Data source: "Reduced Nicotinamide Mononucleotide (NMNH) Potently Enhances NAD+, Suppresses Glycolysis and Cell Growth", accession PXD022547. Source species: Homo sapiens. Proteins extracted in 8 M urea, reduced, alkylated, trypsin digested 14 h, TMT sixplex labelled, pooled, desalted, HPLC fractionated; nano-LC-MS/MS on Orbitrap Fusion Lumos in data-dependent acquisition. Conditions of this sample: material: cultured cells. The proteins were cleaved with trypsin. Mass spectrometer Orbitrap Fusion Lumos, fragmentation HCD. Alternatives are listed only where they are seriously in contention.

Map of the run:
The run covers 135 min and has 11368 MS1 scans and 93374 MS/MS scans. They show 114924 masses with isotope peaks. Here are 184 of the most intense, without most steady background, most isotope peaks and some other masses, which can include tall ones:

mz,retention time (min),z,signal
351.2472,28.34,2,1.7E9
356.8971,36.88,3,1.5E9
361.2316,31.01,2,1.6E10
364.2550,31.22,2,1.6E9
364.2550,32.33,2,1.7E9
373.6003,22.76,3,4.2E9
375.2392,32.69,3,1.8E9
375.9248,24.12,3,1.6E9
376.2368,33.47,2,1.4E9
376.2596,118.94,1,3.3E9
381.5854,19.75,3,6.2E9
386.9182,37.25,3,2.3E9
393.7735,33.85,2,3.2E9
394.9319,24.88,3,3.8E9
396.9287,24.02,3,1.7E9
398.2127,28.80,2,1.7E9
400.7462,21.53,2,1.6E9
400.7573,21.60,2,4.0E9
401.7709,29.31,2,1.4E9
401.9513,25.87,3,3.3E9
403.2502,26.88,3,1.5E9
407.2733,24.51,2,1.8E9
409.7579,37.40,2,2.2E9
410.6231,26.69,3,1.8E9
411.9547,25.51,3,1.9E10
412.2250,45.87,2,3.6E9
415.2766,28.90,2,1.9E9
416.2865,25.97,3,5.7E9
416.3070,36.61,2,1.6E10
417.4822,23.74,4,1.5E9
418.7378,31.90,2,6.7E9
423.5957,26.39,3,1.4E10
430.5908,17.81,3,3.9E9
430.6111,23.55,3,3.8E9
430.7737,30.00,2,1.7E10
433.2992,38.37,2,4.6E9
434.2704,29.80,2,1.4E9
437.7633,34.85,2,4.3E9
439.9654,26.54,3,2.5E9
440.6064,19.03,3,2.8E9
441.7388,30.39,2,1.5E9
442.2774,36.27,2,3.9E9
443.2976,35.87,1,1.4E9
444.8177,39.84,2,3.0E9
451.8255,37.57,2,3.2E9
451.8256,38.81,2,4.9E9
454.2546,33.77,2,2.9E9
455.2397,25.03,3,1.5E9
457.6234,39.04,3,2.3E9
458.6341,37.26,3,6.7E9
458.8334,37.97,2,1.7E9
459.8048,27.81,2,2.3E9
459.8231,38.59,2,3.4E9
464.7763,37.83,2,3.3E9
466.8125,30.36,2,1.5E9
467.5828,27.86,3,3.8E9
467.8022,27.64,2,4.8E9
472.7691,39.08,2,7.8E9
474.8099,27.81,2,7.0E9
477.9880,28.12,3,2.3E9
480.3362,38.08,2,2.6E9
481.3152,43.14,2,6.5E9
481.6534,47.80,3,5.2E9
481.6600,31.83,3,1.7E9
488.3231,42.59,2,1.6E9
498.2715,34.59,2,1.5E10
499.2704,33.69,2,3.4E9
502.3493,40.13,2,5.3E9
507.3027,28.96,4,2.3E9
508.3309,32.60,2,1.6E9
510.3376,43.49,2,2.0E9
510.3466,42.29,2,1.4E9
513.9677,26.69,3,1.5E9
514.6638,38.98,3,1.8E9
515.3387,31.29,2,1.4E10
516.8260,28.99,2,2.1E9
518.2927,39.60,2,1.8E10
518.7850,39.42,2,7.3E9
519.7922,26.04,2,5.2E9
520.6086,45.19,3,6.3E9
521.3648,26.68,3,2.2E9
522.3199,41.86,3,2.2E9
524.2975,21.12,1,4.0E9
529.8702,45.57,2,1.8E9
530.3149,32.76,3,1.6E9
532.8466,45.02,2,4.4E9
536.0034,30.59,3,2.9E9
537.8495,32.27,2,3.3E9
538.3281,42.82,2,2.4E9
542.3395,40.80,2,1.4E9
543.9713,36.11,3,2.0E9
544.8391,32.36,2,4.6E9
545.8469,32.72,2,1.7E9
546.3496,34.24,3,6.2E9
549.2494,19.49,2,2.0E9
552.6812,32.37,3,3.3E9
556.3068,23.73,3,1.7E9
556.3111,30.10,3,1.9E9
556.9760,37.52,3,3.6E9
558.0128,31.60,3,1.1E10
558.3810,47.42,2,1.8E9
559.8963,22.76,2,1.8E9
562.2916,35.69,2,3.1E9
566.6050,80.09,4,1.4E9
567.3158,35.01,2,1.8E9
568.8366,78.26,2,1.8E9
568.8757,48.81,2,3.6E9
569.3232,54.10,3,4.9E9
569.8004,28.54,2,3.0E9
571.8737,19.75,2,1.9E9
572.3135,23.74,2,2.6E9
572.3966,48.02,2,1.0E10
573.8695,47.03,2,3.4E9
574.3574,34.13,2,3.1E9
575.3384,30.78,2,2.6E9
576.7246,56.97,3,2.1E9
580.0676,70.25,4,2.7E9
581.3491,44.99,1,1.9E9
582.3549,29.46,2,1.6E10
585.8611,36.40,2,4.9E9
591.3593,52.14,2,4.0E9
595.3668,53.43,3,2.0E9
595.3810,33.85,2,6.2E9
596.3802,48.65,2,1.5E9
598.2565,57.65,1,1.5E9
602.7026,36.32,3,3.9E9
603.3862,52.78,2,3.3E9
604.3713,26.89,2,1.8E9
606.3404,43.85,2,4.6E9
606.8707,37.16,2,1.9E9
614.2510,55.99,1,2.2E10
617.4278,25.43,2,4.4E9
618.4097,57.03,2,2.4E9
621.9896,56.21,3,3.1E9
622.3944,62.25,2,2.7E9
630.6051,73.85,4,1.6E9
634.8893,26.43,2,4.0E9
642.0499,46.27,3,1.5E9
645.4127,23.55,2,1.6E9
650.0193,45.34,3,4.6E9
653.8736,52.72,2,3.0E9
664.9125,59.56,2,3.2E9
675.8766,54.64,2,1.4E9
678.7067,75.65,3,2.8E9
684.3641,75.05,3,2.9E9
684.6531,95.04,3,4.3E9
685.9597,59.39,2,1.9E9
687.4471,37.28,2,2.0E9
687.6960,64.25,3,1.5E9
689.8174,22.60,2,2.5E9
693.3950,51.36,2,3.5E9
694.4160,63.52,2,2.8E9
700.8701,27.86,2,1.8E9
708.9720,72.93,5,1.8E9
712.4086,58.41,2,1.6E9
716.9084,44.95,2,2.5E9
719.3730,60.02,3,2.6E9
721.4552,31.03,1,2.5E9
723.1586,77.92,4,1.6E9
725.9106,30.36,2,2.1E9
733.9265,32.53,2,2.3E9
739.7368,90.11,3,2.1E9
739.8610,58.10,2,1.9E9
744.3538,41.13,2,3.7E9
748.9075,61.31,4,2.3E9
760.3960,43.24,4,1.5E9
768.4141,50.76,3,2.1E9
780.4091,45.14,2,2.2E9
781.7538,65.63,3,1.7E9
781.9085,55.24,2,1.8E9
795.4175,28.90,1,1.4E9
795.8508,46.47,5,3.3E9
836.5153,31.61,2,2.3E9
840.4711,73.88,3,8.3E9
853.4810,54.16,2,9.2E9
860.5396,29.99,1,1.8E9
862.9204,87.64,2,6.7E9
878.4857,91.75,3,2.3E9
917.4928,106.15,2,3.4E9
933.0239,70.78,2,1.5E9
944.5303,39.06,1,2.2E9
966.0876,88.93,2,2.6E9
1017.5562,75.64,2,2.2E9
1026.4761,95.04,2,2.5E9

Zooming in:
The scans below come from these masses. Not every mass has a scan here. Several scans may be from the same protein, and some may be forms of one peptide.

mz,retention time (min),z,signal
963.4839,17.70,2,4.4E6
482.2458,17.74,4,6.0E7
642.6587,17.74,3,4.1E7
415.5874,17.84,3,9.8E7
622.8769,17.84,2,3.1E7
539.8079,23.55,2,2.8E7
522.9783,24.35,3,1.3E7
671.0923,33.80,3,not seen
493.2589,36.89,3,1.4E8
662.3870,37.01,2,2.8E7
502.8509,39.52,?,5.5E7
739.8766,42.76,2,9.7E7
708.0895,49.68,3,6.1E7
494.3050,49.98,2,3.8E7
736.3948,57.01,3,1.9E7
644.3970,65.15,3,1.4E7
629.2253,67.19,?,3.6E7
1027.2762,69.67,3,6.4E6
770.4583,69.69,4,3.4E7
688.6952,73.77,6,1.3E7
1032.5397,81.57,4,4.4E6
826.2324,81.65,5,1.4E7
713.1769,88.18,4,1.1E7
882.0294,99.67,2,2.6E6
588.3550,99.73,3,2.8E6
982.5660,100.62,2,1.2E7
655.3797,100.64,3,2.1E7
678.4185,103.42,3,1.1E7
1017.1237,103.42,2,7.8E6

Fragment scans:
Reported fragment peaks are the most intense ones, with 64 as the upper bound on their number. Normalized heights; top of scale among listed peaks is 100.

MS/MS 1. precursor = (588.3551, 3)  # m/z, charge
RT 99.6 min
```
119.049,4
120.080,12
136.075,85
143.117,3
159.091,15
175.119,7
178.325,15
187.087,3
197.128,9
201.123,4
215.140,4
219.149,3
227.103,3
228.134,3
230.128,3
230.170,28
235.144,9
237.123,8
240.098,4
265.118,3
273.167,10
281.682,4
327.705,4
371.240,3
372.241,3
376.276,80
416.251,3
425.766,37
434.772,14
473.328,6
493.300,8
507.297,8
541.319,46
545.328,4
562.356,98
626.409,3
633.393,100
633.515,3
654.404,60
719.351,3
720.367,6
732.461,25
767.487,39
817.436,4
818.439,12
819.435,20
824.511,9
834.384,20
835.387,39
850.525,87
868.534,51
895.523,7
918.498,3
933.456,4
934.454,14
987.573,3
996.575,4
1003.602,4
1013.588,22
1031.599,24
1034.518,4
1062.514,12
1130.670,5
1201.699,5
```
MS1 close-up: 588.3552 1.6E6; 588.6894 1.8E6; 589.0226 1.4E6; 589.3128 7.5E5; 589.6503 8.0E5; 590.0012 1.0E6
Peak labels:
| m/z | ion |
|---|---|
| 376.28 | y1 +K[TMT6plex] |
| 562.36 | y2 +W |
| 281.68 | y2^2+ |
| 633.39 | y3 +A |
| 732.46 | y4 +V |
| 895.52 | y5 +Y |
| 996.58 | y6 +T |
| 541.32 | b3 +[TMT6plex]-PVD |
| 654.40 | b4 +I |
| 767.49 | b5 +L |
| 868.53 | b6 +T |
| 1031.60 | b7 +Y |
| 1130.67 | b8 +V |
| 1201.70 | b9 +A |
| 545.33 | y2-NH3 |
| 273.17 | y2-NH3^2+ |
| 850.53 | b6-H2O |
| 1013.59 | b7-H2O |
| 626.41 | a4 |
| 1003.60 | a7 |
| 197.13 | int. LT-H2O |
| 215.14 | int. LT |
| 237.12 | int. TY-CO |
| 265.12 | int. TY |
| 136.08 | Y immonium |
| 159.09 | W immonium |
| 230.17 | tag ion |
Candidate sequences: {"[TMT6plex]-PVDILTYVAWK[TMT6plex]": "99%"}
Protein: L-lactate dehydrogenase A chain (LDHA, P00338) (or a close relative)

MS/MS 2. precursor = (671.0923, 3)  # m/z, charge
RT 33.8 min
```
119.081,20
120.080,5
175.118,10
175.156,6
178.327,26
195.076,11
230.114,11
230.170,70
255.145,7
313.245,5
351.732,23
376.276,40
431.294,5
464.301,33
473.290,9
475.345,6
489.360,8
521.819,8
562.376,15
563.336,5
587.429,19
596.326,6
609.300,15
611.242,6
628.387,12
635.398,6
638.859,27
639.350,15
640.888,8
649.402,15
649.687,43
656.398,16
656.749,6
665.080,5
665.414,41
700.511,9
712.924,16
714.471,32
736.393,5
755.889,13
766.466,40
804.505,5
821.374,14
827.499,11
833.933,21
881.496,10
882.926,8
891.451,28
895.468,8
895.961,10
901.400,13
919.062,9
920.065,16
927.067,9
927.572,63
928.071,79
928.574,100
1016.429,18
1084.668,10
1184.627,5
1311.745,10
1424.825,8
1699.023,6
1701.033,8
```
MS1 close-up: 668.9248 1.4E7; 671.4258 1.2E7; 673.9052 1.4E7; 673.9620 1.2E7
Peak labels:
| m/z | ion |
|---|---|
| 376.28 | y1 +K[TMT6plex] |
| 489.36 | y2 +L |
| 714.47 | y4 +PQ |
| 464.30 | y6^2+ +GR |
| 712.92 | y11^2+ |
| 587.43 | b1 +[TMT6plex]-K[TMT6plex] |
| 700.51 | b2 +L |
| 1084.67 | b6 |
| 649.40 | b8^2+ +GR |
| 640.89 | b8-NH3^2+ |
| 665.41 | precursor-NH3^3+ |
| 230.17 | tag ion |
Candidate sequences: {"[TMT6plex]-K[TMT6plex]LGPTEGRPQLK[TMT6plex]": "99%"}
Protein: Small ribosomal subunit protein uS12m (MRPS12, O15235)

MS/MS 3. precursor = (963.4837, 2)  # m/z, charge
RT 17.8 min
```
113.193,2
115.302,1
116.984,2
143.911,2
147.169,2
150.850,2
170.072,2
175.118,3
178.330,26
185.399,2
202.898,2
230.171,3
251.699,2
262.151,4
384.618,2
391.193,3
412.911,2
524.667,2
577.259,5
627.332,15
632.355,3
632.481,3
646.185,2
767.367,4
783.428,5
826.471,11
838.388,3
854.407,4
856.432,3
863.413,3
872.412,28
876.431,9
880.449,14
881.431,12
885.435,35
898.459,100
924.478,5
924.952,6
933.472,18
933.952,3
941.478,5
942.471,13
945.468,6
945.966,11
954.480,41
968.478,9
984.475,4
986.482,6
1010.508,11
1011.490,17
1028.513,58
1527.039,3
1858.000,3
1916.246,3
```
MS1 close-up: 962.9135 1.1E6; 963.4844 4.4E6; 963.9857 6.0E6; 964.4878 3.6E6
Peak labels:
| m/z | ion |
|---|---|
| 175.12 | y1 +R |
| 262.15 | y2 +S |
| 391.19 | y3 +E |
| 577.26 | y5 +GE |
| 1028.51 | y9 |
| 627.33 | b5 |
| 783.43 | b6 +R |
| 898.46 | b7 +D |
| 876.43 | b15^2+ |
| 1010.51 | y9-H2O |
| 1011.49 | y9-NH3 |
| 880.45 | b7-H2O |
| 881.43 | b7-NH3 |
| 954.48 | precursor-H2O^2+ |
| 230.17 | tag ion |
Candidate sequences: {"[TMT6plex]-AGPGDRDPPTRGEESR": "90%"}
Protein: RNA-binding protein FXR2 (FXR2, P51116)

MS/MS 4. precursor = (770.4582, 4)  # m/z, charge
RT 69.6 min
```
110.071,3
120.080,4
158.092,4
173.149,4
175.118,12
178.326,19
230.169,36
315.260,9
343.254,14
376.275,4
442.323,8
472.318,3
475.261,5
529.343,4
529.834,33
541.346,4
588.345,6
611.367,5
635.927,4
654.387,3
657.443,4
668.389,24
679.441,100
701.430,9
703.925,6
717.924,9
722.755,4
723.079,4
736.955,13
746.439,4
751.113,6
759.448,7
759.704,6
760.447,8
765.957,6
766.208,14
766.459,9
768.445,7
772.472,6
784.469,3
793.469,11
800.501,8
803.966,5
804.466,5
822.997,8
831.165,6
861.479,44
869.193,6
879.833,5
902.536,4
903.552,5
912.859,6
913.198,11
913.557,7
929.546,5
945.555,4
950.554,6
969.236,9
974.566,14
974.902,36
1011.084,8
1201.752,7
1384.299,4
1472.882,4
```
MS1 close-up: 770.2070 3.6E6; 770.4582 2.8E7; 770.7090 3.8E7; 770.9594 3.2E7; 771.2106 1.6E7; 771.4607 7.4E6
Peak labels:
| m/z | ion |
|---|---|
| 175.12 | y1 +R |
| 475.26 | y5 |
| 588.35 | y6 +I |
| 701.43 | y7 +I |
| 800.50 | y8 +V |
| 635.93 | y10^2+ +K[TMT6plex]L |
| 679.44 | y11^2+ +S |
| 736.96 | y12^2+ +N[Deamidated] |
| 772.47 | y13^2+ +A |
| 823.00 | y14^2+ +T |
| 929.55 | y16^2+ +NV |
| 1011.08 | y17^2+ +Y |
| 879.83 | y21^3+ |
| 912.86 | y22^3+ +V |
| 343.25 | b1 +[TMT6plex]-I |
| 442.32 | b2 +V |
| 472.32 | b5^2+ +SGK[TMT6plex] |
| 529.83 | b6^2+ +D |
| 611.37 | b7^2+ +Y |
| 668.39 | b8^2+ +N |
| 717.92 | b9^2+ +V |
| 768.45 | b10^2+ +T |
| 803.97 | b11^2+ +A |
| 861.48 | b12^2+ +N[Deamidated] |
| 722.76 | b14^3+ +SK[TMT6plex] |
| 760.45 | b15^3+ +L |
| 793.47 | b16^3+ +V |
| 831.17 | b17^3+ +I |
| 902.54 | b19^3+ +IT |
| 158.09 | y1-NH3 |
| 759.45 | b10-H2O^2+ |
| 315.26 | a1 |
| 765.96 | precursor-H2O^4+ |
| 766.21 | precursor-NH3^4+ |
| 230.17 | tag ion |
| 766.46 | precursor-NH3^4+ iso1 |
| 804.47 | b11^2+ iso1 |
| 913.20 | y22^3+ iso1 |
Candidate sequences: {"[TMT6plex]-IVSGK[TMT6plex]DYNVTAN[Deamidated]SK[TMT6plex]LVIITAGAR": "99%"}
Protein: L-lactate dehydrogenase A chain (LDHA, P00338)

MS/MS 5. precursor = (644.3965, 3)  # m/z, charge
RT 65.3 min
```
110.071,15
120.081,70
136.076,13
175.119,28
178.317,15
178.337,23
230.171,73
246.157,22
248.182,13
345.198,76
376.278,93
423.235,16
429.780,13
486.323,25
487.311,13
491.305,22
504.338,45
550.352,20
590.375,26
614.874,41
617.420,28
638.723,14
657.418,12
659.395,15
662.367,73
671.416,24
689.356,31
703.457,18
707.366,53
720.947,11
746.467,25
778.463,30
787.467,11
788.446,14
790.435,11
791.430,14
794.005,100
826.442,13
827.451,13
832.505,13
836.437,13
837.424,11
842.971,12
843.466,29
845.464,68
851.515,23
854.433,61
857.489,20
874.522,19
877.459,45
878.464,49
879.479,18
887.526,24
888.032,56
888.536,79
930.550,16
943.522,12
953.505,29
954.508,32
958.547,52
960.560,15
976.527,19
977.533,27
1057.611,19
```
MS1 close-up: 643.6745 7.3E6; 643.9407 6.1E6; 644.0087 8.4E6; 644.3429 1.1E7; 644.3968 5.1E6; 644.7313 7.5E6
Peak labels:
| m/z | ion |
|---|---|
| 376.28 | y1 +K[TMT6plex] |
| 491.31 | y2 +D |
| 246.16 | y2^2+ |
| 590.38 | y3 +V |
| 703.46 | y4 +I |
| 832.51 | y5 +E |
| 960.56 | y6 +Q |
| 794.01 | y10^2+ |
| 345.20 | b1 +[TMT6plex]-N[Deamidated] |
| 429.78 | b4^2+ +GK[TMT6plex]V |
| 486.32 | b5^2+ +I |
| 550.35 | b6^2+ +Q |
| 614.87 | b7^2+ +E |
| 671.42 | b8^2+ +I |
| 720.95 | b9^2+ +V |
| 778.46 | b10^2+ +D |
| 638.72 | precursor-NH3^3+ |
| 230.17 | tag ion |
Candidate sequences: {"[TMT6plex]-N[Deamidated]GK[TMT6plex]VIQEIVDK[TMT6plex]": "99%"}
Protein: RNA-binding protein FXR2 (FXR2, P51116) (or a close relative)

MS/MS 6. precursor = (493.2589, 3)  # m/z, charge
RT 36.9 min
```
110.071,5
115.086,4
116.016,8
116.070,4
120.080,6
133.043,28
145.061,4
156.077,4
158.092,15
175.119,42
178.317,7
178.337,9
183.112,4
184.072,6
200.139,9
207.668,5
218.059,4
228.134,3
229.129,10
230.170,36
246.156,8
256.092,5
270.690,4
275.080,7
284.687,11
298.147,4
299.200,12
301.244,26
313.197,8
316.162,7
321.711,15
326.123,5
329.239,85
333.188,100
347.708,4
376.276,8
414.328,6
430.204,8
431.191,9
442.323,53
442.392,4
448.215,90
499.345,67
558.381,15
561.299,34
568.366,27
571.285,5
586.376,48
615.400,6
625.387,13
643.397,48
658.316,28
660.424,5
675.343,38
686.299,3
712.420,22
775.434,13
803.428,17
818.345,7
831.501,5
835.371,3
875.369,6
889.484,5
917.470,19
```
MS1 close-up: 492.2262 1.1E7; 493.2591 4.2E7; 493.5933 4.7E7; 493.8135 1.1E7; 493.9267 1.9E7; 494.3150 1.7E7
Peak labels:
| m/z | ion |
|---|---|
| 175.12 | y1 +R |
| 246.16 | y2 +A |
| 333.19 | y3 +S |
| 448.22 | y4 +D |
| 561.30 | y5 +L |
| 675.34 | y6 +N |
| 835.37 | y7 +C[Carbamidomethyl] |
| 329.24 | b1 +[TMT6plex]-V |
| 442.32 | b2 +I |
| 499.35 | b3 +G |
| 586.38 | b4 +S |
| 643.40 | b5 +G |
| 803.43 | b6 +C[Carbamidomethyl] |
| 917.47 | b7 +N |
| 158.09 | y1-NH3 |
| 229.13 | y2-NH3 |
| 316.16 | y3-NH3 |
| 430.20 | y4-H2O |
| 431.19 | y4-NH3 |
| 658.32 | y6-NH3 |
| 818.35 | y7-NH3 |
| 875.37 | y8-NH3 |
| 568.37 | b4-H2O |
| 625.39 | b5-H2O |
| 301.24 | a1 |
| 414.33 | a2 |
| 558.38 | a4 |
| 615.40 | a5 |
| 775.43 | a6 |
| 145.06 | int. GS |
| 200.14 | int. NL-CO |
| 218.06 | int. GC[Carbamidomethyl] |
| 228.13 | int. NL |
| 275.08 | int. C[Carbamidomethyl]N |
| 133.04 | C(cam) immonium |
| 230.17 | tag ion |
Candidate sequences: {"[TMT6plex]-VIGSGC[Carbamidomethyl]NLDSAR": "99%"}
Protein: L-lactate dehydrogenase A chain (LDHA, P00338) (or a close relative)

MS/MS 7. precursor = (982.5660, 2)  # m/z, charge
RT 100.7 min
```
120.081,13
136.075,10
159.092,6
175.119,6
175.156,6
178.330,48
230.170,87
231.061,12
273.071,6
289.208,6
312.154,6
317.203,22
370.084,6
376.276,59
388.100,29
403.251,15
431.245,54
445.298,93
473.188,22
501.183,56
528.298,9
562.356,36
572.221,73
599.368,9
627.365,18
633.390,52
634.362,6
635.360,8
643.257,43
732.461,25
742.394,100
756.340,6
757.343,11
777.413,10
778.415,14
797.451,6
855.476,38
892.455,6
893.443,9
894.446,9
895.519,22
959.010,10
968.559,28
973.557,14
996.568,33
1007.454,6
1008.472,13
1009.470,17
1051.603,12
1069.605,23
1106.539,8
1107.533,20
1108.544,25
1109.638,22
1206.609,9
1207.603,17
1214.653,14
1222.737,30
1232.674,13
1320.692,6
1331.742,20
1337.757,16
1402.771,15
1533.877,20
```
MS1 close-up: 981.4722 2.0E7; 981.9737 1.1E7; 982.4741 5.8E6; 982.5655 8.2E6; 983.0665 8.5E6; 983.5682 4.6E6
Relative to scan 1, the neutral mass is about 201.07 Da heavier. Recurring here: scan 1's y1, y2, y3, y4, y5 and y6. Shifted by that mass: scan 1's b3 to 742.39 (b5 here), b4 to 855.48 (b6 here), b5 to 968.56 (b7 here), b6 to 1069.61 (b8 here), b7 to 1232.67 (b9 here).
Peak labels:
| m/z | ion |
|---|---|
| 376.28 | y1 +K[TMT6plex] |
| 562.36 | y2 +W |
| 633.39 | y3 +A |
| 732.46 | y4 +V |
| 895.52 | y5 +Y |
| 996.57 | y6 +T |
| 1109.64 | y7 +L |
| 1222.74 | y8 +I |
| 1337.76 | y9 +D |
| 1533.88 | y11 +PV |
| 317.20 | b1 +[TMT6plex]-S |
| 431.25 | b2 +N |
| 528.30 | b3 +P |
| 627.37 | b4 +V |
| 742.39 | b5 +D |
| 855.48 | b6 +I |
| 968.56 | b7 +L |
| 1069.61 | b8 +T |
| 1232.67 | b9 +Y |
| 1331.74 | b10 +V |
| 1402.77 | b11 +A |
| 1051.60 | b8-H2O |
| 1214.65 | b9-H2O |
| 289.21 | a1 |
| 403.25 | a2 |
| 599.37 | a4 |
| 973.56 | precursor-H2O^2+ |
| 312.15 | int. PVD |
| 136.08 | Y immonium |
| 159.09 | W immonium |
| 230.17 | tag ion |
Candidate sequences: {"[TMT6plex]-SNPVDILTYVAWK[TMT6plex]": "99%"}
Protein: L-lactate dehydrogenase A chain (LDHA, P00338) (or a close relative)

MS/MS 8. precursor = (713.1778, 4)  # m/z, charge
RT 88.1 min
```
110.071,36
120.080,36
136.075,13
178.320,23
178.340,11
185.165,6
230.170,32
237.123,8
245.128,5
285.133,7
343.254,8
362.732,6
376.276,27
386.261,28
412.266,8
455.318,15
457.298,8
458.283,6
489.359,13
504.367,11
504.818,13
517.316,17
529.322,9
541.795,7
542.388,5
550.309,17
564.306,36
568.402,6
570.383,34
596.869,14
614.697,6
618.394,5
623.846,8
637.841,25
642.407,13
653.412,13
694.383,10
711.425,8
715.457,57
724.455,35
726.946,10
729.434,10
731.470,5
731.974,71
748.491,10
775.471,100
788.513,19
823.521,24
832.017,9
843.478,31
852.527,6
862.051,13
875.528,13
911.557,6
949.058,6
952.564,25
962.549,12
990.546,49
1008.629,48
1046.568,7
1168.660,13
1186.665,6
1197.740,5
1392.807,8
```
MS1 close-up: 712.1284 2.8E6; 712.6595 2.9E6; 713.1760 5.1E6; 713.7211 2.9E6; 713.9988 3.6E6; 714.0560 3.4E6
Peak labels:
| m/z | ion |
|---|---|
| 376.28 | y1 +K[TMT6plex] |
| 489.36 | y2 +I |
| 715.46 | y4 +PE |
| 1008.63 | y7 +PPV |
| 504.82 | y7^2+ |
| 731.97 | y9^2+ +PK[TMT6plex] |
| 788.51 | y10^2+ +I |
| 862.05 | y11^2+ +F |
| 343.25 | b1 +[TMT6plex]-L |
| 458.28 | b2 +D |
| 529.32 | b3 +A |
| 642.41 | b4 +L |
| 729.43 | b5 +S |
| 843.48 | b6 +N |
| 990.55 | b7 +F |
| 564.31 | b8^2+ +H |
| 637.84 | b9^2+ +F |
| 694.38 | b10^2+ +I |
| 614.70 | b12^3+ +PK[TMT6plex] |
| 711.43 | b5-H2O |
| 962.55 | a7 |
| 285.13 | int. FH |
| 455.32 | int. PK[TMT6plex] |
| 568.40 | int. IPK[TMT6plex] |
| 748.49 | int. PK[TMT6plex]PPV |
| 110.07 | H immonium |
| 120.08 | F immonium |
| 230.17 | tag ion |
Candidate sequences: {"[TMT6plex]-LDALSNFHFIPK[TMT6plex]PPVPEIK[TMT6plex]": "99%"}
Protein: U3 small nucleolar ribonucleoprotein protein MPP10 (MPHOSPH10, O00566)

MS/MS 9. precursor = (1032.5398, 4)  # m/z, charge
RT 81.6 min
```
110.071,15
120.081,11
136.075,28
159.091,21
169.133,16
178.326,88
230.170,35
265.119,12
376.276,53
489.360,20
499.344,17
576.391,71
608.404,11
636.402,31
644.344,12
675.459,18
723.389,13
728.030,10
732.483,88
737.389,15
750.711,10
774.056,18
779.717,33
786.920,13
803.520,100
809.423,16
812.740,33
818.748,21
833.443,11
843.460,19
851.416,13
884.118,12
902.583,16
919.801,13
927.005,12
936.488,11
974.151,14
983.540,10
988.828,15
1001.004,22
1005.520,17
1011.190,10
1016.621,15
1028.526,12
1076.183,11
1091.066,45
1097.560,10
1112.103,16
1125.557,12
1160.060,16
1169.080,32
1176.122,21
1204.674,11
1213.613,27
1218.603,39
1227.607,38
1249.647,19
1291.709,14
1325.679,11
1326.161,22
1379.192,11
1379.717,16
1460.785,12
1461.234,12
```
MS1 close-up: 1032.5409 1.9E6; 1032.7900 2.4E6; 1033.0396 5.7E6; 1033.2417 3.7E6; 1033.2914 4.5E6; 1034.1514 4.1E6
Peak labels:
| m/z | ion |
|---|---|
| 376.28 | y1 +K[TMT6plex] |
| 489.36 | y2 +L |
| 576.39 | y3 +S |
| 675.46 | y4 +V |
| 732.48 | y5 +G |
| 803.52 | y6 +A |
| 902.58 | y7 +V |
| 1016.62 | y8 +N |
| 1204.67 | y10 +GM |
| 1291.71 | y11 +S |
| 499.34 | b3 +[TMT6plex]-LGV |
| 636.40 | b4 +H |
| 644.34 | b10^2+ |
| 737.39 | b11^2+ +W |
| 786.92 | b12^2+ +V |
| 843.46 | b13^2+ +L |
| 936.49 | b15^2+ +GE |
| 1227.61 | b21^2+ |
| 818.75 | b21^3+ |
| 1325.68 | b23^2+ +PV |
| 884.12 | b23^3+ |
| 1213.61 | b33^3+ |
| 1460.79 | y12-NH3 |
| 1125.56 | b19-H2O^2+ |
| 1169.08 | b20-H2O^2+ |
| 1218.60 | b21-H2O^2+ |
| 608.40 | a4 |
| 110.07 | H immonium |
| 159.09 | W immonium |
| 230.17 | tag ion |
Candidate sequences: {"[TMT6plex]-LGVHPLSC[Carbamidomethyl]HGWVLGEHGDSSVPVWSGMNVAGVSLK[TMT6plex]": "99%"}
Protein: L-lactate dehydrogenase A chain (LDHA, P00338)

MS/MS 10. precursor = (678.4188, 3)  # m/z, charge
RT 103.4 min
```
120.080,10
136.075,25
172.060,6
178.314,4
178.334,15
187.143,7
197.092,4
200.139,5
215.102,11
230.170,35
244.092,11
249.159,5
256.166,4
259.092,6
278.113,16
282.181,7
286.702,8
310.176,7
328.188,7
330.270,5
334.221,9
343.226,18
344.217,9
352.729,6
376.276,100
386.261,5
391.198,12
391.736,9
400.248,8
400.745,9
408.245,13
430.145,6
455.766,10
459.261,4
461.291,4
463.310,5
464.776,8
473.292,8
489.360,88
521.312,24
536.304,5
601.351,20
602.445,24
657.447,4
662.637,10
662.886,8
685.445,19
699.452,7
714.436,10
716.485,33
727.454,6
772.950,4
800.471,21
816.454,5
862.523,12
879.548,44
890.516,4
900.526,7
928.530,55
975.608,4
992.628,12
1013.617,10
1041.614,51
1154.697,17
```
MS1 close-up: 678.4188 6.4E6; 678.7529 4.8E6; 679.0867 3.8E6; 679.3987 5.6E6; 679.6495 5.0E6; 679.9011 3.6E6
Peak labels:
| m/z | ion |
|---|---|
| 376.28 | y1 +K[TMT6plex] |
| 489.36 | y2 +L |
| 602.45 | y3 +L |
| 716.49 | y4 +N |
| 879.55 | y5 +Y |
| 992.63 | y6 +I |
| 215.10 | b2 +[Acetyl]-AT |
| 328.19 | b3 +L |
| 685.45 | b4 +K[TMT6plex] |
| 343.23 | b4^2+ |
| 800.47 | b5 +D |
| 928.53 | b6 +Q |
| 1041.61 | b7 +L |
| 521.31 | b7^2+ |
| 1154.70 | b8 +I |
| 772.95 | b11^2+ +YNL |
| 862.52 | y5-NH3 |
| 975.61 | y6-NH3 |
| 197.09 | b2-H2O |
| 310.18 | b3-H2O |
| 334.22 | b4-H2O^2+ |
| 391.74 | b5-H2O^2+ |
| 455.77 | b6-H2O^2+ |
| 657.45 | a4 |
| 1013.62 | a7 |
| 244.09 | int. DQ |
| 278.11 | int. YN |
| 391.20 | int. IYN |
| 473.29 | int. K[TMT6plex]D |
| 601.35 | int. K[TMT6plex]DQ |
| 714.44 | int. LK[TMT6plex]DQ |
| 136.08 | Y immonium |
| 230.17 | tag ion |
Candidate sequences: {"[Acetyl]-ATLK[TMT6plex]DQLIYNLLK[TMT6plex]": "99%"}
Protein: L-lactate dehydrogenase A chain (LDHA, P00338)

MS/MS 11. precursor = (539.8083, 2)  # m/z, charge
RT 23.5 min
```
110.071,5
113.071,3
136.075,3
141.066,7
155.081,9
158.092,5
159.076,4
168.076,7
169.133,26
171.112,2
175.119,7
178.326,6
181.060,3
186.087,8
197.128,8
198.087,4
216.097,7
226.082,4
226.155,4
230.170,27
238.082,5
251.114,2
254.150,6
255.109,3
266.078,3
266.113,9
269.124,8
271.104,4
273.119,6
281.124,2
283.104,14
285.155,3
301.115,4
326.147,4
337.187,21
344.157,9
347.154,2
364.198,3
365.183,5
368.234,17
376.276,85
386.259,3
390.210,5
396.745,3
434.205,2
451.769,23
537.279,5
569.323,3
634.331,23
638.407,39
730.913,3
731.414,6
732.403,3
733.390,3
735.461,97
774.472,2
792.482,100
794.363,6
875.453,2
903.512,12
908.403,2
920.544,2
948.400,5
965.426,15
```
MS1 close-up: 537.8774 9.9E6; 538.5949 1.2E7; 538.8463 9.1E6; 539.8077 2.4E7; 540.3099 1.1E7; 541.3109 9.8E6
Peak labels:
| m/z | ion |
|---|---|
| 376.28 | y1 +K[TMT6plex] |
| 638.41 | y3 +VY |
| 735.46 | y4 +P |
| 368.23 | y4^2+ |
| 792.48 | y5 +G |
| 396.75 | y5^2+ |
| 920.54 | y6 +Q |
| 159.08 | b2 +AS |
| 344.16 | b4 +QG |
| 903.51 | y6-NH3 |
| 141.07 | b2-H2O |
| 269.12 | b3-H2O |
| 326.15 | b4-H2O |
| 155.08 | int. GP |
| 158.09 | int. QG-CO |
| 169.13 | int. PV-CO |
| 186.09 | int. QG |
| 197.13 | int. PV |
| 198.09 | int. SQ-H2O |
| 216.10 | int. SQ |
| 254.15 | int. GPV |
| 255.11 | int. SQG-H2O |
| 273.12 | int. SQG |
| 136.08 | Y immonium |
| 230.17 | tag ion |
Candidate sequences: {"ASQGPVYK[TMT6plex]": "98%"}
Protein: Calcium-regulated heat-stable protein 1 (CARHSP1, Q9Y2V2)

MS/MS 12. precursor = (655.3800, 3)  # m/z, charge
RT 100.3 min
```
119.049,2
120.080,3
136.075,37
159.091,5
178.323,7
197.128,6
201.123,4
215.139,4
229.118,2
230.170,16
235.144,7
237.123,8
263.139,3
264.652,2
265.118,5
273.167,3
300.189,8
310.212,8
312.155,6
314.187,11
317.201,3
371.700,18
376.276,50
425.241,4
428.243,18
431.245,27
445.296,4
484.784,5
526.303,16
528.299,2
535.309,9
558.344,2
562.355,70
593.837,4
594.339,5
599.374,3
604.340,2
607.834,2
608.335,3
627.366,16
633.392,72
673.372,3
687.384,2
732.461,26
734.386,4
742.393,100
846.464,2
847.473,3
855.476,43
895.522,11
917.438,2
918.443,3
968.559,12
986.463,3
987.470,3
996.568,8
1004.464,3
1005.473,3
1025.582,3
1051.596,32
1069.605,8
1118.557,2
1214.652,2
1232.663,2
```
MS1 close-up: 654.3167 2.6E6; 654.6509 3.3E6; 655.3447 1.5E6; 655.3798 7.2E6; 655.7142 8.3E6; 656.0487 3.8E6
Same neutral mass as scan 7, in a different charge state and at about the same time. The peaks in common include that scan's b8, b9, y1, y2, y3, y4, y5 and y6.
Peak labels:
| m/z | ion |
|---|---|
| 376.28 | y1 +K[TMT6plex] |
| 562.36 | y2 +W |
| 633.39 | y3 +A |
| 732.46 | y4 +V |
| 895.52 | y5 +Y |
| 996.57 | y6 +T |
| 317.20 | b1 +[TMT6plex]-S |
| 431.25 | b2 +N |
| 528.30 | b3 +P |
| 627.37 | b4 +V |
| 742.39 | b5 +D |
| 855.48 | b6 +I |
| 968.56 | b7 +L |
| 1069.61 | b8 +T |
| 1232.66 | b9 +Y |
| 273.17 | y2-NH3^2+ |
| 1051.60 | b8-H2O |
| 1214.65 | b9-H2O |
| 599.37 | a4 |
| 197.13 | int. PV |
| 201.12 | int. DI-CO |
| 215.14 | int. LT |
| 229.12 | int. DI |
| 235.14 | int. YV-CO |
| 237.12 | int. TY-CO |
| 263.14 | int. YV |
| 265.12 | int. TY |
| 312.16 | int. PVD |
| 425.24 | int. PVDI |
| 136.08 | Y immonium |
| 159.09 | W immonium |
| 230.17 | tag ion |
Candidate sequences: {"[TMT6plex]-SNPVDILTYVAWK[TMT6plex]": "99%"}
Protein: L-lactate dehydrogenase A chain (LDHA, P00338) (or a close relative)

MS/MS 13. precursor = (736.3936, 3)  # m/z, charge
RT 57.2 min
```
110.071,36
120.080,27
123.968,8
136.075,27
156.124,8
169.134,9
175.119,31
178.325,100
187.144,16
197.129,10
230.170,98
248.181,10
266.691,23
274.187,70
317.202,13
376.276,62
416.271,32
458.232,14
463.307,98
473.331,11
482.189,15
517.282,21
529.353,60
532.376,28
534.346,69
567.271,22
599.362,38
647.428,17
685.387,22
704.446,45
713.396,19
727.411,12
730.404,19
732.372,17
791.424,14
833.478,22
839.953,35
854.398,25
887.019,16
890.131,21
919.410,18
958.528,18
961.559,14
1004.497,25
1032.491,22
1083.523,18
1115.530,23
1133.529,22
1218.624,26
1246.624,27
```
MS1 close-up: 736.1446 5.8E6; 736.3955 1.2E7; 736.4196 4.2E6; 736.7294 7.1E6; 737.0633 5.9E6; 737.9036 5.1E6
Peak labels:
| m/z | ion |
|---|---|
| 376.28 | y1 +K[TMT6plex] |
| 463.31 | y2 +S |
| 534.35 | y3 +A |
| 647.43 | y4 +L |
| 704.45 | y5 +G |
| 833.48 | y6 +E |
| 961.56 | y7 +Q |
| 919.41 | b8 |
| 1032.49 | b9 +L |
| 1133.53 | b10 +T |
| 567.27 | b10^2+ |
| 1246.62 | b11 +I |
| 1115.53 | b10-H2O |
| 1004.50 | a9 |
| 1218.62 | a11 |
| 120.08 | F immonium |
| 230.17 | tag ion |
Candidate sequences: {"ATGRPEC[Carbamidomethyl]FLTIQEGLASK[TMT6plex]": "99%"}
Protein: U3 small nucleolar ribonucleoprotein protein MPP10 (MPHOSPH10, O00566)

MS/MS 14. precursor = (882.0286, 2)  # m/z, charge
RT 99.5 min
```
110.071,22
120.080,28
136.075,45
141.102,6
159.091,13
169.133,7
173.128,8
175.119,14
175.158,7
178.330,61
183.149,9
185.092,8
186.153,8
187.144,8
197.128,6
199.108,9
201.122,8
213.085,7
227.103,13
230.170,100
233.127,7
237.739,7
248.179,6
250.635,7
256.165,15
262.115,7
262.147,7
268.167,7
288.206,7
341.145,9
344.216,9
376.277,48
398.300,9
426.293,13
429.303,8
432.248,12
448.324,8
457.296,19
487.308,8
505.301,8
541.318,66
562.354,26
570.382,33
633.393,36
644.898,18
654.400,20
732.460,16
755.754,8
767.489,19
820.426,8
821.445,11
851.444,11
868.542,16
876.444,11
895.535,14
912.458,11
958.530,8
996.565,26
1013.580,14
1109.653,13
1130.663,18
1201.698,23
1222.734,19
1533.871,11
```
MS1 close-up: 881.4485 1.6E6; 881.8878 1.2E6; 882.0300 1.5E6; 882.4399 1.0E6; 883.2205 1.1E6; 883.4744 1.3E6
The same neutral mass as scan 1, in a different charge state and at about the same time. Shared peaks include that scan's b8, b9, y1, y2, y3, y4, y5 and y6.
Peak labels:
| m/z | ion |
|---|---|
| 376.28 | y1 +K[TMT6plex] |
| 562.35 | y2 +W |
| 633.39 | y3 +A |
| 732.46 | y4 +V |
| 895.54 | y5 +Y |
| 996.57 | y6 +T |
| 1109.65 | y7 +L |
| 1222.73 | y8 +I |
| 426.29 | b2 +[TMT6plex]-PV |
| 541.32 | b3 +D |
| 654.40 | b4 +I |
| 767.49 | b5 +L |
| 868.54 | b6 +T |
| 1130.66 | b8 +YV |
| 1201.70 | b9 +A |
| 1013.58 | b7-H2O |
| 398.30 | a2 |
| 136.08 | Y immonium |
| 159.09 | W immonium |
| 230.17 | tag ion |
Candidate sequences: {"[TMT6plex]-PVDILTYVAWK[TMT6plex]": "99%"}
Protein: L-lactate dehydrogenase A chain (LDHA, P00338) (or a close relative)

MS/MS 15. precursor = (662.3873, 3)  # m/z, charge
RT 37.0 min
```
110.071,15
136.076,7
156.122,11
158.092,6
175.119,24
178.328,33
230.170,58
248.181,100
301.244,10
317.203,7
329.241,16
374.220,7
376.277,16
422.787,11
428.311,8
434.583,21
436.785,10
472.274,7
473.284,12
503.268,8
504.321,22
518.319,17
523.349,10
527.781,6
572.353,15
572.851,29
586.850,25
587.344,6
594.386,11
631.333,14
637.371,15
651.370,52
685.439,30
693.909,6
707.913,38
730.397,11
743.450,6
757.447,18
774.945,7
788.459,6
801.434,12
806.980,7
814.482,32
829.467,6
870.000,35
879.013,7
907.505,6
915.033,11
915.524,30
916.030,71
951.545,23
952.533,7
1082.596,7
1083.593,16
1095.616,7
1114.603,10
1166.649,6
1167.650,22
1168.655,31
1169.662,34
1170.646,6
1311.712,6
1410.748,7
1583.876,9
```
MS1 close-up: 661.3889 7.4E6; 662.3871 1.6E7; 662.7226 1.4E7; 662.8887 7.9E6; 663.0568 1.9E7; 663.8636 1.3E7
Peak labels: none made
Candidate sequences: unknown

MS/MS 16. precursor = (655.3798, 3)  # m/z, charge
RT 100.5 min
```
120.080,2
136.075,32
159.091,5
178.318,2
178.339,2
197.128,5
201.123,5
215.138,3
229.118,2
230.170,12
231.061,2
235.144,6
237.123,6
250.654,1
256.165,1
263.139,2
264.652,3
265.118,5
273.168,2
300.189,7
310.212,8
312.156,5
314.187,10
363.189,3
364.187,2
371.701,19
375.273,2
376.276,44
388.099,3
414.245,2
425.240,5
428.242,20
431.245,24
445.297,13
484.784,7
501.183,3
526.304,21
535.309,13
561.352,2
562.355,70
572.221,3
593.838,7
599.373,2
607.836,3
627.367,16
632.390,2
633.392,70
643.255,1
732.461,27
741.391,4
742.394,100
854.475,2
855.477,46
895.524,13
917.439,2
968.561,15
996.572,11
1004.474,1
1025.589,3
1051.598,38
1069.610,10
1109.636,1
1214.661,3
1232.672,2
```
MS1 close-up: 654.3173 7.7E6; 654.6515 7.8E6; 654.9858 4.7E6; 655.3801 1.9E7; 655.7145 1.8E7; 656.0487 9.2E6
Same neutral mass as scan 7, in a different charge state and at about the same time. Recurring here: that scan's b8, b9, y1, y2, y3, y4, y5 and y6.
Peak labels:
| m/z | ion |
|---|---|
| 376.28 | y1 +K[TMT6plex] |
| 562.36 | y2 +W |
| 633.39 | y3 +A |
| 732.46 | y4 +V |
| 895.52 | y5 +Y |
| 996.57 | y6 +T |
| 431.25 | b2 +[TMT6plex]-SN |
| 627.37 | b4 +PV |
| 742.39 | b5 +D |
| 855.48 | b6 +I |
| 968.56 | b7 +L |
| 1069.61 | b8 +T |
| 1232.67 | b9 +Y |
| 273.17 | y2-NH3^2+ |
| 1051.60 | b8-H2O |
| 1214.66 | b9-H2O |
| 599.37 | a4 |
| 197.13 | int. PV |
| 201.12 | int. DI-CO |
| 215.14 | int. LT |
| 229.12 | int. DI |
| 235.14 | int. YV-CO |
| 237.12 | int. TY-CO |
| 263.14 | int. YV |
| 265.12 | int. TY |
| 312.16 | int. PVD |
| 364.19 | int. TYV |
| 425.24 | int. PVDI |
| 136.08 | Y immonium |
| 159.09 | W immonium |
| 230.17 | tag ion |
Candidate sequences: {"[TMT6plex]-SNPVDILTYVAWK[TMT6plex]": "99%"}
Protein: L-lactate dehydrogenase A chain (LDHA, P00338) (or a close relative)

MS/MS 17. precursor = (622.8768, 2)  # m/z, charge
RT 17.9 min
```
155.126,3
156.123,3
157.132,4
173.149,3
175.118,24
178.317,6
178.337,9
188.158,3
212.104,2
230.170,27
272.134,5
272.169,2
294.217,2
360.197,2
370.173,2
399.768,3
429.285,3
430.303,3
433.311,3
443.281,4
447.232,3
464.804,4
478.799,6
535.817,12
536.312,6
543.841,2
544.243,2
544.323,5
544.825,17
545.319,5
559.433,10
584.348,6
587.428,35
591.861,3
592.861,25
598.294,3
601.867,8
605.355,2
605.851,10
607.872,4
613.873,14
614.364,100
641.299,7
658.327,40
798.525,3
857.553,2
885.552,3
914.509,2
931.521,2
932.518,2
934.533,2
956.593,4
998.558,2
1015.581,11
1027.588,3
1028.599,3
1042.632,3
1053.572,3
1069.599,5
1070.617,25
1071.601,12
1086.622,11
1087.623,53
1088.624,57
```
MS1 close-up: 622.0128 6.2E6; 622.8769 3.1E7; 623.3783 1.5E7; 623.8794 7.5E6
Peak labels:
| m/z | ion |
|---|---|
| 175.12 | y1 +R |
| 360.20 | y3 +AN |
| 447.23 | y4 +S |
| 658.33 | y6 +PN |
| 587.43 | b1 +[TMT6plex]-K[TMT6plex] |
| 798.53 | b3 +PN |
| 885.55 | b4 +S |
| 443.28 | b4^2+ |
| 956.59 | b5 +A |
| 478.80 | b5^2+ |
| 535.82 | b6^2+ +N |
| 272.13 | y2-NH3 |
| 544.24 | y5-NH3 |
| 641.30 | y6-NH3 |
| 559.43 | a1 |
| 613.87 | precursor-H2O^2+ |
| 614.36 | precursor-NH3^2+ |
| 212.10 | int. PN |
| 370.17 | int. PNSA |
| 230.17 | tag ion |
Candidate sequences: {"[TMT6plex]-K[TMT6plex]PNSANR": "90%"}
Protein: Small ribosomal subunit protein uS12m (MRPS12, O15235)

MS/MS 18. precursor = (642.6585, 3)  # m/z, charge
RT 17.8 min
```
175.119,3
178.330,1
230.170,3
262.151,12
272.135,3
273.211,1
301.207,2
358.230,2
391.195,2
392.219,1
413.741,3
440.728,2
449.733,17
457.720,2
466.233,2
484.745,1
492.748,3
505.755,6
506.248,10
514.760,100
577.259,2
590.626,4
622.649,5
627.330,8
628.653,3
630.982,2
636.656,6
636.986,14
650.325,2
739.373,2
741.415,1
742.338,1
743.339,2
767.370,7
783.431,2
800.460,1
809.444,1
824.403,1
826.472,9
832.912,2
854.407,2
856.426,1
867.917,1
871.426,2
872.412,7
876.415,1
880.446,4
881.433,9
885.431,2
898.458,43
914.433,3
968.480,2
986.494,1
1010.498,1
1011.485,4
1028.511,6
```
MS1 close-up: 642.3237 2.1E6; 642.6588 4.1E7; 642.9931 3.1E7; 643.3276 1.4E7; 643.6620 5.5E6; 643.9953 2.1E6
Same neutral mass as scan 3, in a different charge state and at about the same time. Recurring here: that scan's b5, b6, b7, y1, y2, y3, y5 and y9.
Peak labels:
| m/z | ion |
|---|---|
| 175.12 | y1 +R |
| 262.15 | y2 +S |
| 391.20 | y3 +E |
| 577.26 | y5 +GE |
| 466.23 | y8^2+ +PTR |
| 1028.51 | y9 +P |
| 514.76 | y9^2+ |
| 650.33 | y11^2+ +RD |
| 301.21 | b1 +[TMT6plex]-A |
| 358.23 | b2 +G |
| 627.33 | b5 +PGD |
| 783.43 | b6 +R |
| 392.22 | b6^2+ |
| 898.46 | b7 +D |
| 449.73 | b7^2+ |
| 832.91 | b14^2+ |
| 914.43 | y8-NH3 |
| 457.72 | y8-NH3^2+ |
| 1010.50 | y9-H2O |
| 1011.49 | y9-NH3 |
| 505.76 | y9-H2O^2+ |
| 506.25 | y9-NH3^2+ |
| 880.45 | b7-H2O |
| 881.43 | b7-NH3 |
| 440.73 | b7-H2O^2+ |
| 824.40 | b14-NH3^2+ |
| 867.92 | b15-NH3^2+ |
| 273.21 | a1 |
| 636.66 | precursor-H2O^3+ |
| 636.99 | precursor-NH3^3+ |
| 272.14 | int. DR |
| 230.17 | tag ion |
Candidate sequences: {"[TMT6plex]-AGPGDRDPPTRGEESR": "99%"}
Protein: RNA-binding protein FXR2 (FXR2, P51116)

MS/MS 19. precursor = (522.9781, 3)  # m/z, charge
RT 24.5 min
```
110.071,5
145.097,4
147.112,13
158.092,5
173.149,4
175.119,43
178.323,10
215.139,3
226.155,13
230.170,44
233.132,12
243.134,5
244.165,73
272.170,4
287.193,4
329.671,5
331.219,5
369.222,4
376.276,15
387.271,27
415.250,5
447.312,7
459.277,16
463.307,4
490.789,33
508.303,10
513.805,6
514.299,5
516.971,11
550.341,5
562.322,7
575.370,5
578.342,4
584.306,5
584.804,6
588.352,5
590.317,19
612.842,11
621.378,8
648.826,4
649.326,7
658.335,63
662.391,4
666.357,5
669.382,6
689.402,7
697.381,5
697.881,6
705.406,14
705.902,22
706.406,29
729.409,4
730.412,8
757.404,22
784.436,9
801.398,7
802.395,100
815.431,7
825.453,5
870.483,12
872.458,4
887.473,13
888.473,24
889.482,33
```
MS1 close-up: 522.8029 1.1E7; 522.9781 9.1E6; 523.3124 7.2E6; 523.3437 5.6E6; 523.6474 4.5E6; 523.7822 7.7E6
Peak labels:
| m/z | ion |
|---|---|
| 175.12 | y1 +R |
| 612.84 | y10^2+ |
| 588.35 | b4 |
| 689.40 | b5 +T |
| 158.09 | y1-NH3 |
| 516.97 | precursor-H2O^3+ |
| 230.17 | tag ion |
Candidate sequences: {"[TMT6plex]-ISTGTASSTK[TMT6plex]R": "40%"}
Protein: Cytospin-A (SPECC1L, Q69YQ0), if the peptide is right
Probably co-isolated: [TMT6plex]-GQQDVLR (2+), giving y3 387.27, b2 415.25, b4 658.34, b5 757.40, b6 870.48

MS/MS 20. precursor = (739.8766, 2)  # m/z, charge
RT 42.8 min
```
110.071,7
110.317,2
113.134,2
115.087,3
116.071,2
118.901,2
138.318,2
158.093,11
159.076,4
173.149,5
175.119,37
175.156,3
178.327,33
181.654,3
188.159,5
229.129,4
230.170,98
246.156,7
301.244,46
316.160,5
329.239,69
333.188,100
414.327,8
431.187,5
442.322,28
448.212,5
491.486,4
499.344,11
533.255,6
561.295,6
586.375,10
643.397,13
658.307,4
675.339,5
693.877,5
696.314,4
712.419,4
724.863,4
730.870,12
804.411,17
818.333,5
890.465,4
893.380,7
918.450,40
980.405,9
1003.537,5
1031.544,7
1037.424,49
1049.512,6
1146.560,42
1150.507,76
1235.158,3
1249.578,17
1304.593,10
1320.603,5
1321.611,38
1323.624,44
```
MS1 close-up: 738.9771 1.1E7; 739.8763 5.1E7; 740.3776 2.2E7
Against scan 6, the neutral mass is about 0.98 Da heavier. Shared peaks include scan 6's b3, b4, b5, y1, y2, y3, y4 and y5. Shifted by that mass: scan 6's b7 to 918.45.
Peak labels:
| m/z | ion |
|---|---|
| 175.12 | y1 +R |
| 246.16 | y2 +A |
| 333.19 | y3 +S |
| 448.21 | y4 +D |
| 561.30 | y5 +L |
| 893.38 | y8 +GC[Carbamidomethyl]N[Deamidated] |
| 980.41 | y9 +S |
| 1037.42 | y10 +G |
| 1150.51 | y11 +I |
| 329.24 | b1 +[TMT6plex]-V |
| 442.32 | b2 +I |
| 499.34 | b3 +G |
| 586.38 | b4 +S |
| 643.40 | b5 +G |
| 918.45 | b7 +C[Carbamidomethyl]N[Deamidated] |
| 1031.54 | b8 +L |
| 1146.56 | b9 +D |
| 158.09 | y1-NH3 |
| 229.13 | y2-NH3 |
| 316.16 | y3-NH3 |
| 431.19 | y4-NH3 |
| 658.31 | y6-H2O |
| 818.33 | y7-H2O |
| 301.24 | a1 |
| 414.33 | a2 |
| 890.47 | a7 |
| 1003.54 | a8 |
| 730.87 | precursor-H2O^2+ |
| 159.08 | int. SA |
| 230.17 | tag ion |
Candidate sequences: {"[TMT6plex]-VIGSGC[Carbamidomethyl]N[Deamidated]LDSAR": "65%"}
Protein: L-lactate dehydrogenase A chain (LDHA, P00338) (or a close relative), if the peptide is right

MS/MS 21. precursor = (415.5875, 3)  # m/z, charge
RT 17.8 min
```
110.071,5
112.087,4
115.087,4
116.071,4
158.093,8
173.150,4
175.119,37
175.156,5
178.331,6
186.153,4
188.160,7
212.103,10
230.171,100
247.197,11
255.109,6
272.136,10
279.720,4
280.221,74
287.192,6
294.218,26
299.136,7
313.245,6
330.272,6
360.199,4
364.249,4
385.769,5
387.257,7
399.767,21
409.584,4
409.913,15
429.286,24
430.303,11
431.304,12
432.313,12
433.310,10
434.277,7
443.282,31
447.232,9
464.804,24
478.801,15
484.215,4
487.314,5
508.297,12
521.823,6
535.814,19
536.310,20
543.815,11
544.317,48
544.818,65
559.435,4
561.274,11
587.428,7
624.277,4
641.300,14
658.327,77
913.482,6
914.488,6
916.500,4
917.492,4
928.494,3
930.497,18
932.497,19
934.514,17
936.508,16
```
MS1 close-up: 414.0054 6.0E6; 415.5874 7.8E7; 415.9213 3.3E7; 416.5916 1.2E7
Same neutral mass as scan 17, in a different charge state and at about the same time. The peaks in common include scan 17's b1, b4^2+, b5^2+, y1, y3, y4 and y6.
Peak labels:
| m/z | ion |
|---|---|
| 175.12 | y1 +R |
| 360.20 | y3 +AN |
| 447.23 | y4 +S |
| 561.27 | y5 +N |
| 658.33 | y6 +P |
| 587.43 | b1 +[TMT6plex]-K[TMT6plex] |
| 294.22 | b1^2+ |
| 399.77 | b3^2+ +PN |
| 443.28 | b4^2+ +S |
| 478.80 | b5^2+ +A |
| 158.09 | y1-NH3 |
| 272.14 | y2-NH3 |
| 641.30 | y6-NH3 |
| 434.28 | b4-H2O^2+ |
| 559.44 | a1 |
| 409.58 | precursor-H2O^3+ |
| 409.91 | precursor-NH3^3+ |
| 299.14 | int. PNS |
| 484.22 | int. PNSAN |
| 112.09 | R-NH3 immonium |
| 230.17 | tag ion |
Candidate sequences: {"[TMT6plex]-K[TMT6plex]PNSANR": "99%"}
Protein: Small ribosomal subunit protein uS12m (MRPS12, O15235)

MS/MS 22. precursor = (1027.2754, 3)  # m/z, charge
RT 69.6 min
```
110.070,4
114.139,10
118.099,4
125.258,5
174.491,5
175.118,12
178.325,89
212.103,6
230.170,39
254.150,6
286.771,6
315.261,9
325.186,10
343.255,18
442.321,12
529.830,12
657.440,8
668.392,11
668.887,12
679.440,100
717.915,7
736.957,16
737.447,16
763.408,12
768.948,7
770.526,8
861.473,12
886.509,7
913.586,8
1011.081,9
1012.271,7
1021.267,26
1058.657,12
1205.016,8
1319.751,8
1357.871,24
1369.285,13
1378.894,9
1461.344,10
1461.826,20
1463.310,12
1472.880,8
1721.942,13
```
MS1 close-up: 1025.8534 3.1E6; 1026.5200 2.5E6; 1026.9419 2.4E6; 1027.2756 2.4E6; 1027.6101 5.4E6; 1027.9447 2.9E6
Peak labels:
| m/z | ion |
|---|---|
| 175.12 | y1 +R |
| 913.59 | y9 |
| 1357.87 | y11 +SK[TMT6plex] |
| 679.44 | y11^2+ |
| 1472.88 | y12 +N[Deamidated] |
| 736.96 | y12^2+ |
| 1011.08 | y17^2+ |
| 343.26 | b1 +[TMT6plex]-I |
| 442.32 | b2 +V |
| 1058.66 | b6 |
| 529.83 | b6^2+ |
| 668.39 | b8^2+ +YN |
| 717.92 | b9^2+ +V |
| 1721.94 | b12 +TAN[Deamidated] |
| 861.47 | b12^2+ |
| 315.26 | a1 |
| 1021.27 | precursor-NH3^3+ |
| 230.17 | tag ion |
Candidate sequences: {"[TMT6plex]-IVSGK[TMT6plex]DYNVTAN[Deamidated]SK[TMT6plex]LVIITAGAR picked at isotope +1": "75%"}
Protein: L-lactate dehydrogenase A chain (LDHA, P00338), if the peptide is right

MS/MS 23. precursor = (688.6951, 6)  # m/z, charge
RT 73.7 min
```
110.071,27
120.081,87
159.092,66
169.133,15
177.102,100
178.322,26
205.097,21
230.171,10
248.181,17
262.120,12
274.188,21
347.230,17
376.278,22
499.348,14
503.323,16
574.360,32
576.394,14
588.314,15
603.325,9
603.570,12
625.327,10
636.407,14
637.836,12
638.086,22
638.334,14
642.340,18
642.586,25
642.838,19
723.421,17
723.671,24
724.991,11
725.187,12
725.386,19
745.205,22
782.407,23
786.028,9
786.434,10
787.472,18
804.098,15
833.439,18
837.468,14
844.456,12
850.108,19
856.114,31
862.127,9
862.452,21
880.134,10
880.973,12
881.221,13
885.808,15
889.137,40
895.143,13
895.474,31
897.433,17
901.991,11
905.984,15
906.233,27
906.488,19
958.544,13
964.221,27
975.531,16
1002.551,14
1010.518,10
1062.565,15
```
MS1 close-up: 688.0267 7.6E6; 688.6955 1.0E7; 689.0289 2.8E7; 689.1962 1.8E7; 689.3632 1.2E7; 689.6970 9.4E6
The same neutral mass as scan 9, at another charge, but 8 min earlier. Shared peaks include that scan's b3, b4, y1 and y3.
Peak labels:
| m/z | ion |
|---|---|
| 376.28 | y1 +K[TMT6plex] |
| 576.39 | y3 +SL |
| 837.47 | y14^2+ |
| 499.35 | b3 +[TMT6plex]-LGV |
| 636.41 | b4 +H |
| 110.07 | H immonium |
| 159.09 | W immonium |
| 230.17 | tag ion |
Candidate sequences: {"[TMT6plex]-LGVHPLSC[Carbamidomethyl]HGWVLGEHGDSSVPVWSGMNVAGVSLK[TMT6plex]": "60%"}
Protein: L-lactate dehydrogenase A chain (LDHA, P00338), if the peptide is right

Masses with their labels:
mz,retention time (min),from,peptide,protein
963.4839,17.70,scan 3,[TMT6plex]-AGPGDRDPPTRGEESR,FXR2
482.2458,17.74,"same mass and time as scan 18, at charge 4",[TMT6plex]-AGPGDRDPPTRGEESR,FXR2
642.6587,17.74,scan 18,[TMT6plex]-AGPGDRDPPTRGEESR,FXR2
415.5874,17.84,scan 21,[TMT6plex]-K[TMT6plex]PNSANR,MRPS12
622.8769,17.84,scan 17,[TMT6plex]-K[TMT6plex]PNSANR,MRPS12
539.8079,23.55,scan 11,ASQGPVYK[TMT6plex],CARHSP1
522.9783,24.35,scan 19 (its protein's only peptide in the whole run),[TMT6plex]-ISTGTASSTK[TMT6plex]R (only a guess),"SPECC1L, if the peptide is right (rests on one peptide)"
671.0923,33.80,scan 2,[TMT6plex]-K[TMT6plex]LGPTEGRPQLK[TMT6plex],MRPS12
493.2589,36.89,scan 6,[TMT6plex]-VIGSGC[Carbamidomethyl]NLDSAR,LDHA (or a close relative)
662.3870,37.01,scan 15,unknown,-
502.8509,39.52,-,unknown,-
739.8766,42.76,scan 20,[TMT6plex]-VIGSGC[Carbamidomethyl]N[Deamidated]LDSAR (uncertain),"LDHA (or a close relative), if the peptide is right"
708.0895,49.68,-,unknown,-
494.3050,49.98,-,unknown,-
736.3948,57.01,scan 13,ATGRPEC[Carbamidomethyl]FLTIQEGLASK[TMT6plex],MPHOSPH10
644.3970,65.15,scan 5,[TMT6plex]-N[Deamidated]GK[TMT6plex]VIQEIVDK[TMT6plex],FXR2 (or a close relative)
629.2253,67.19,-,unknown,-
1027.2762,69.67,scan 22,[TMT6plex]-IVSGK[TMT6plex]DYNVTAN[Deamidated]SK[TMT6plex]LVIITAGAR picked at isotope +1 (uncertain),"LDHA, if the peptide is right"
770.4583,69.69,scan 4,[TMT6plex]-IVSGK[TMT6plex]DYNVTAN[Deamidated]SK[TMT6plex]LVIITAGAR,LDHA
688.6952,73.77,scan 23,[TMT6plex]-LGVHPLSC[Carbamidomethyl]HGWVLGEHGDSSVPVWSGMNVAGVSLK[TMT6plex] (uncertain),"LDHA, if the peptide is right"
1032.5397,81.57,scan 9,[TMT6plex]-LGVHPLSC[Carbamidomethyl]HGWVLGEHGDSSVPVWSGMNVAGVSLK[TMT6plex],LDHA
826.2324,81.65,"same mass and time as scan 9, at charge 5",[TMT6plex]-LGVHPLSC[Carbamidomethyl]HGWVLGEHGDSSVPVWSGMNVAGVSLK[TMT6plex],LDHA
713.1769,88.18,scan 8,[TMT6plex]-LDALSNFHFIPK[TMT6plex]PPVPEIK[TMT6plex],MPHOSPH10
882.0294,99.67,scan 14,[TMT6plex]-PVDILTYVAWK[TMT6plex],LDHA (or a close relative)
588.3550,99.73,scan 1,[TMT6plex]-PVDILTYVAWK[TMT6plex],LDHA (or a close relative)
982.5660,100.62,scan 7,[TMT6plex]-SNPVDILTYVAWK[TMT6plex],LDHA (or a close relative)
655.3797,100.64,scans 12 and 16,[TMT6plex]-SNPVDILTYVAWK[TMT6plex],LDHA (or a close relative)
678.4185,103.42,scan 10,[Acetyl]-ATLK[TMT6plex]DQLIYNLLK[TMT6plex],LDHA
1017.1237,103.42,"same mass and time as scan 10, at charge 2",[Acetyl]-ATLK[TMT6plex]DQLIYNLLK[TMT6plex],LDHA

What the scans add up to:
- Scans 1, 4, 6, 7, 9, 10, 12, 14 and 16: 6 peptides of L-lactate dehydrogenase A chain (LDHA, P00338). These scans cover residues 2-14, 77-99, 137-149, 158-169 and 178-212 of its 332 residues. 3 of the peptides could also come from a close relative. Scans 20, 22 and 23 may belong here too.
- Scans 2, 17 and 21: 2 peptides of Small ribosomal subunit protein uS12m (MRPS12, O15235). These scans cover residues 48-59 and 72-78 of its 138 residues.
- Scans 3, 5 and 18: 2 peptides of RNA-binding protein FXR2 (FXR2, P51116). These scans cover residues 310-320 and 466-481 of its 673 residues. 1 of the peptides could also come from a close relative.
- Scans 8 and 13: 2 peptides of U3 small nucleolar ribonucleoprotein protein MPP10 (MPHOSPH10, O00566). These scans cover residues 21-38 and 507-525 of its 681 residues.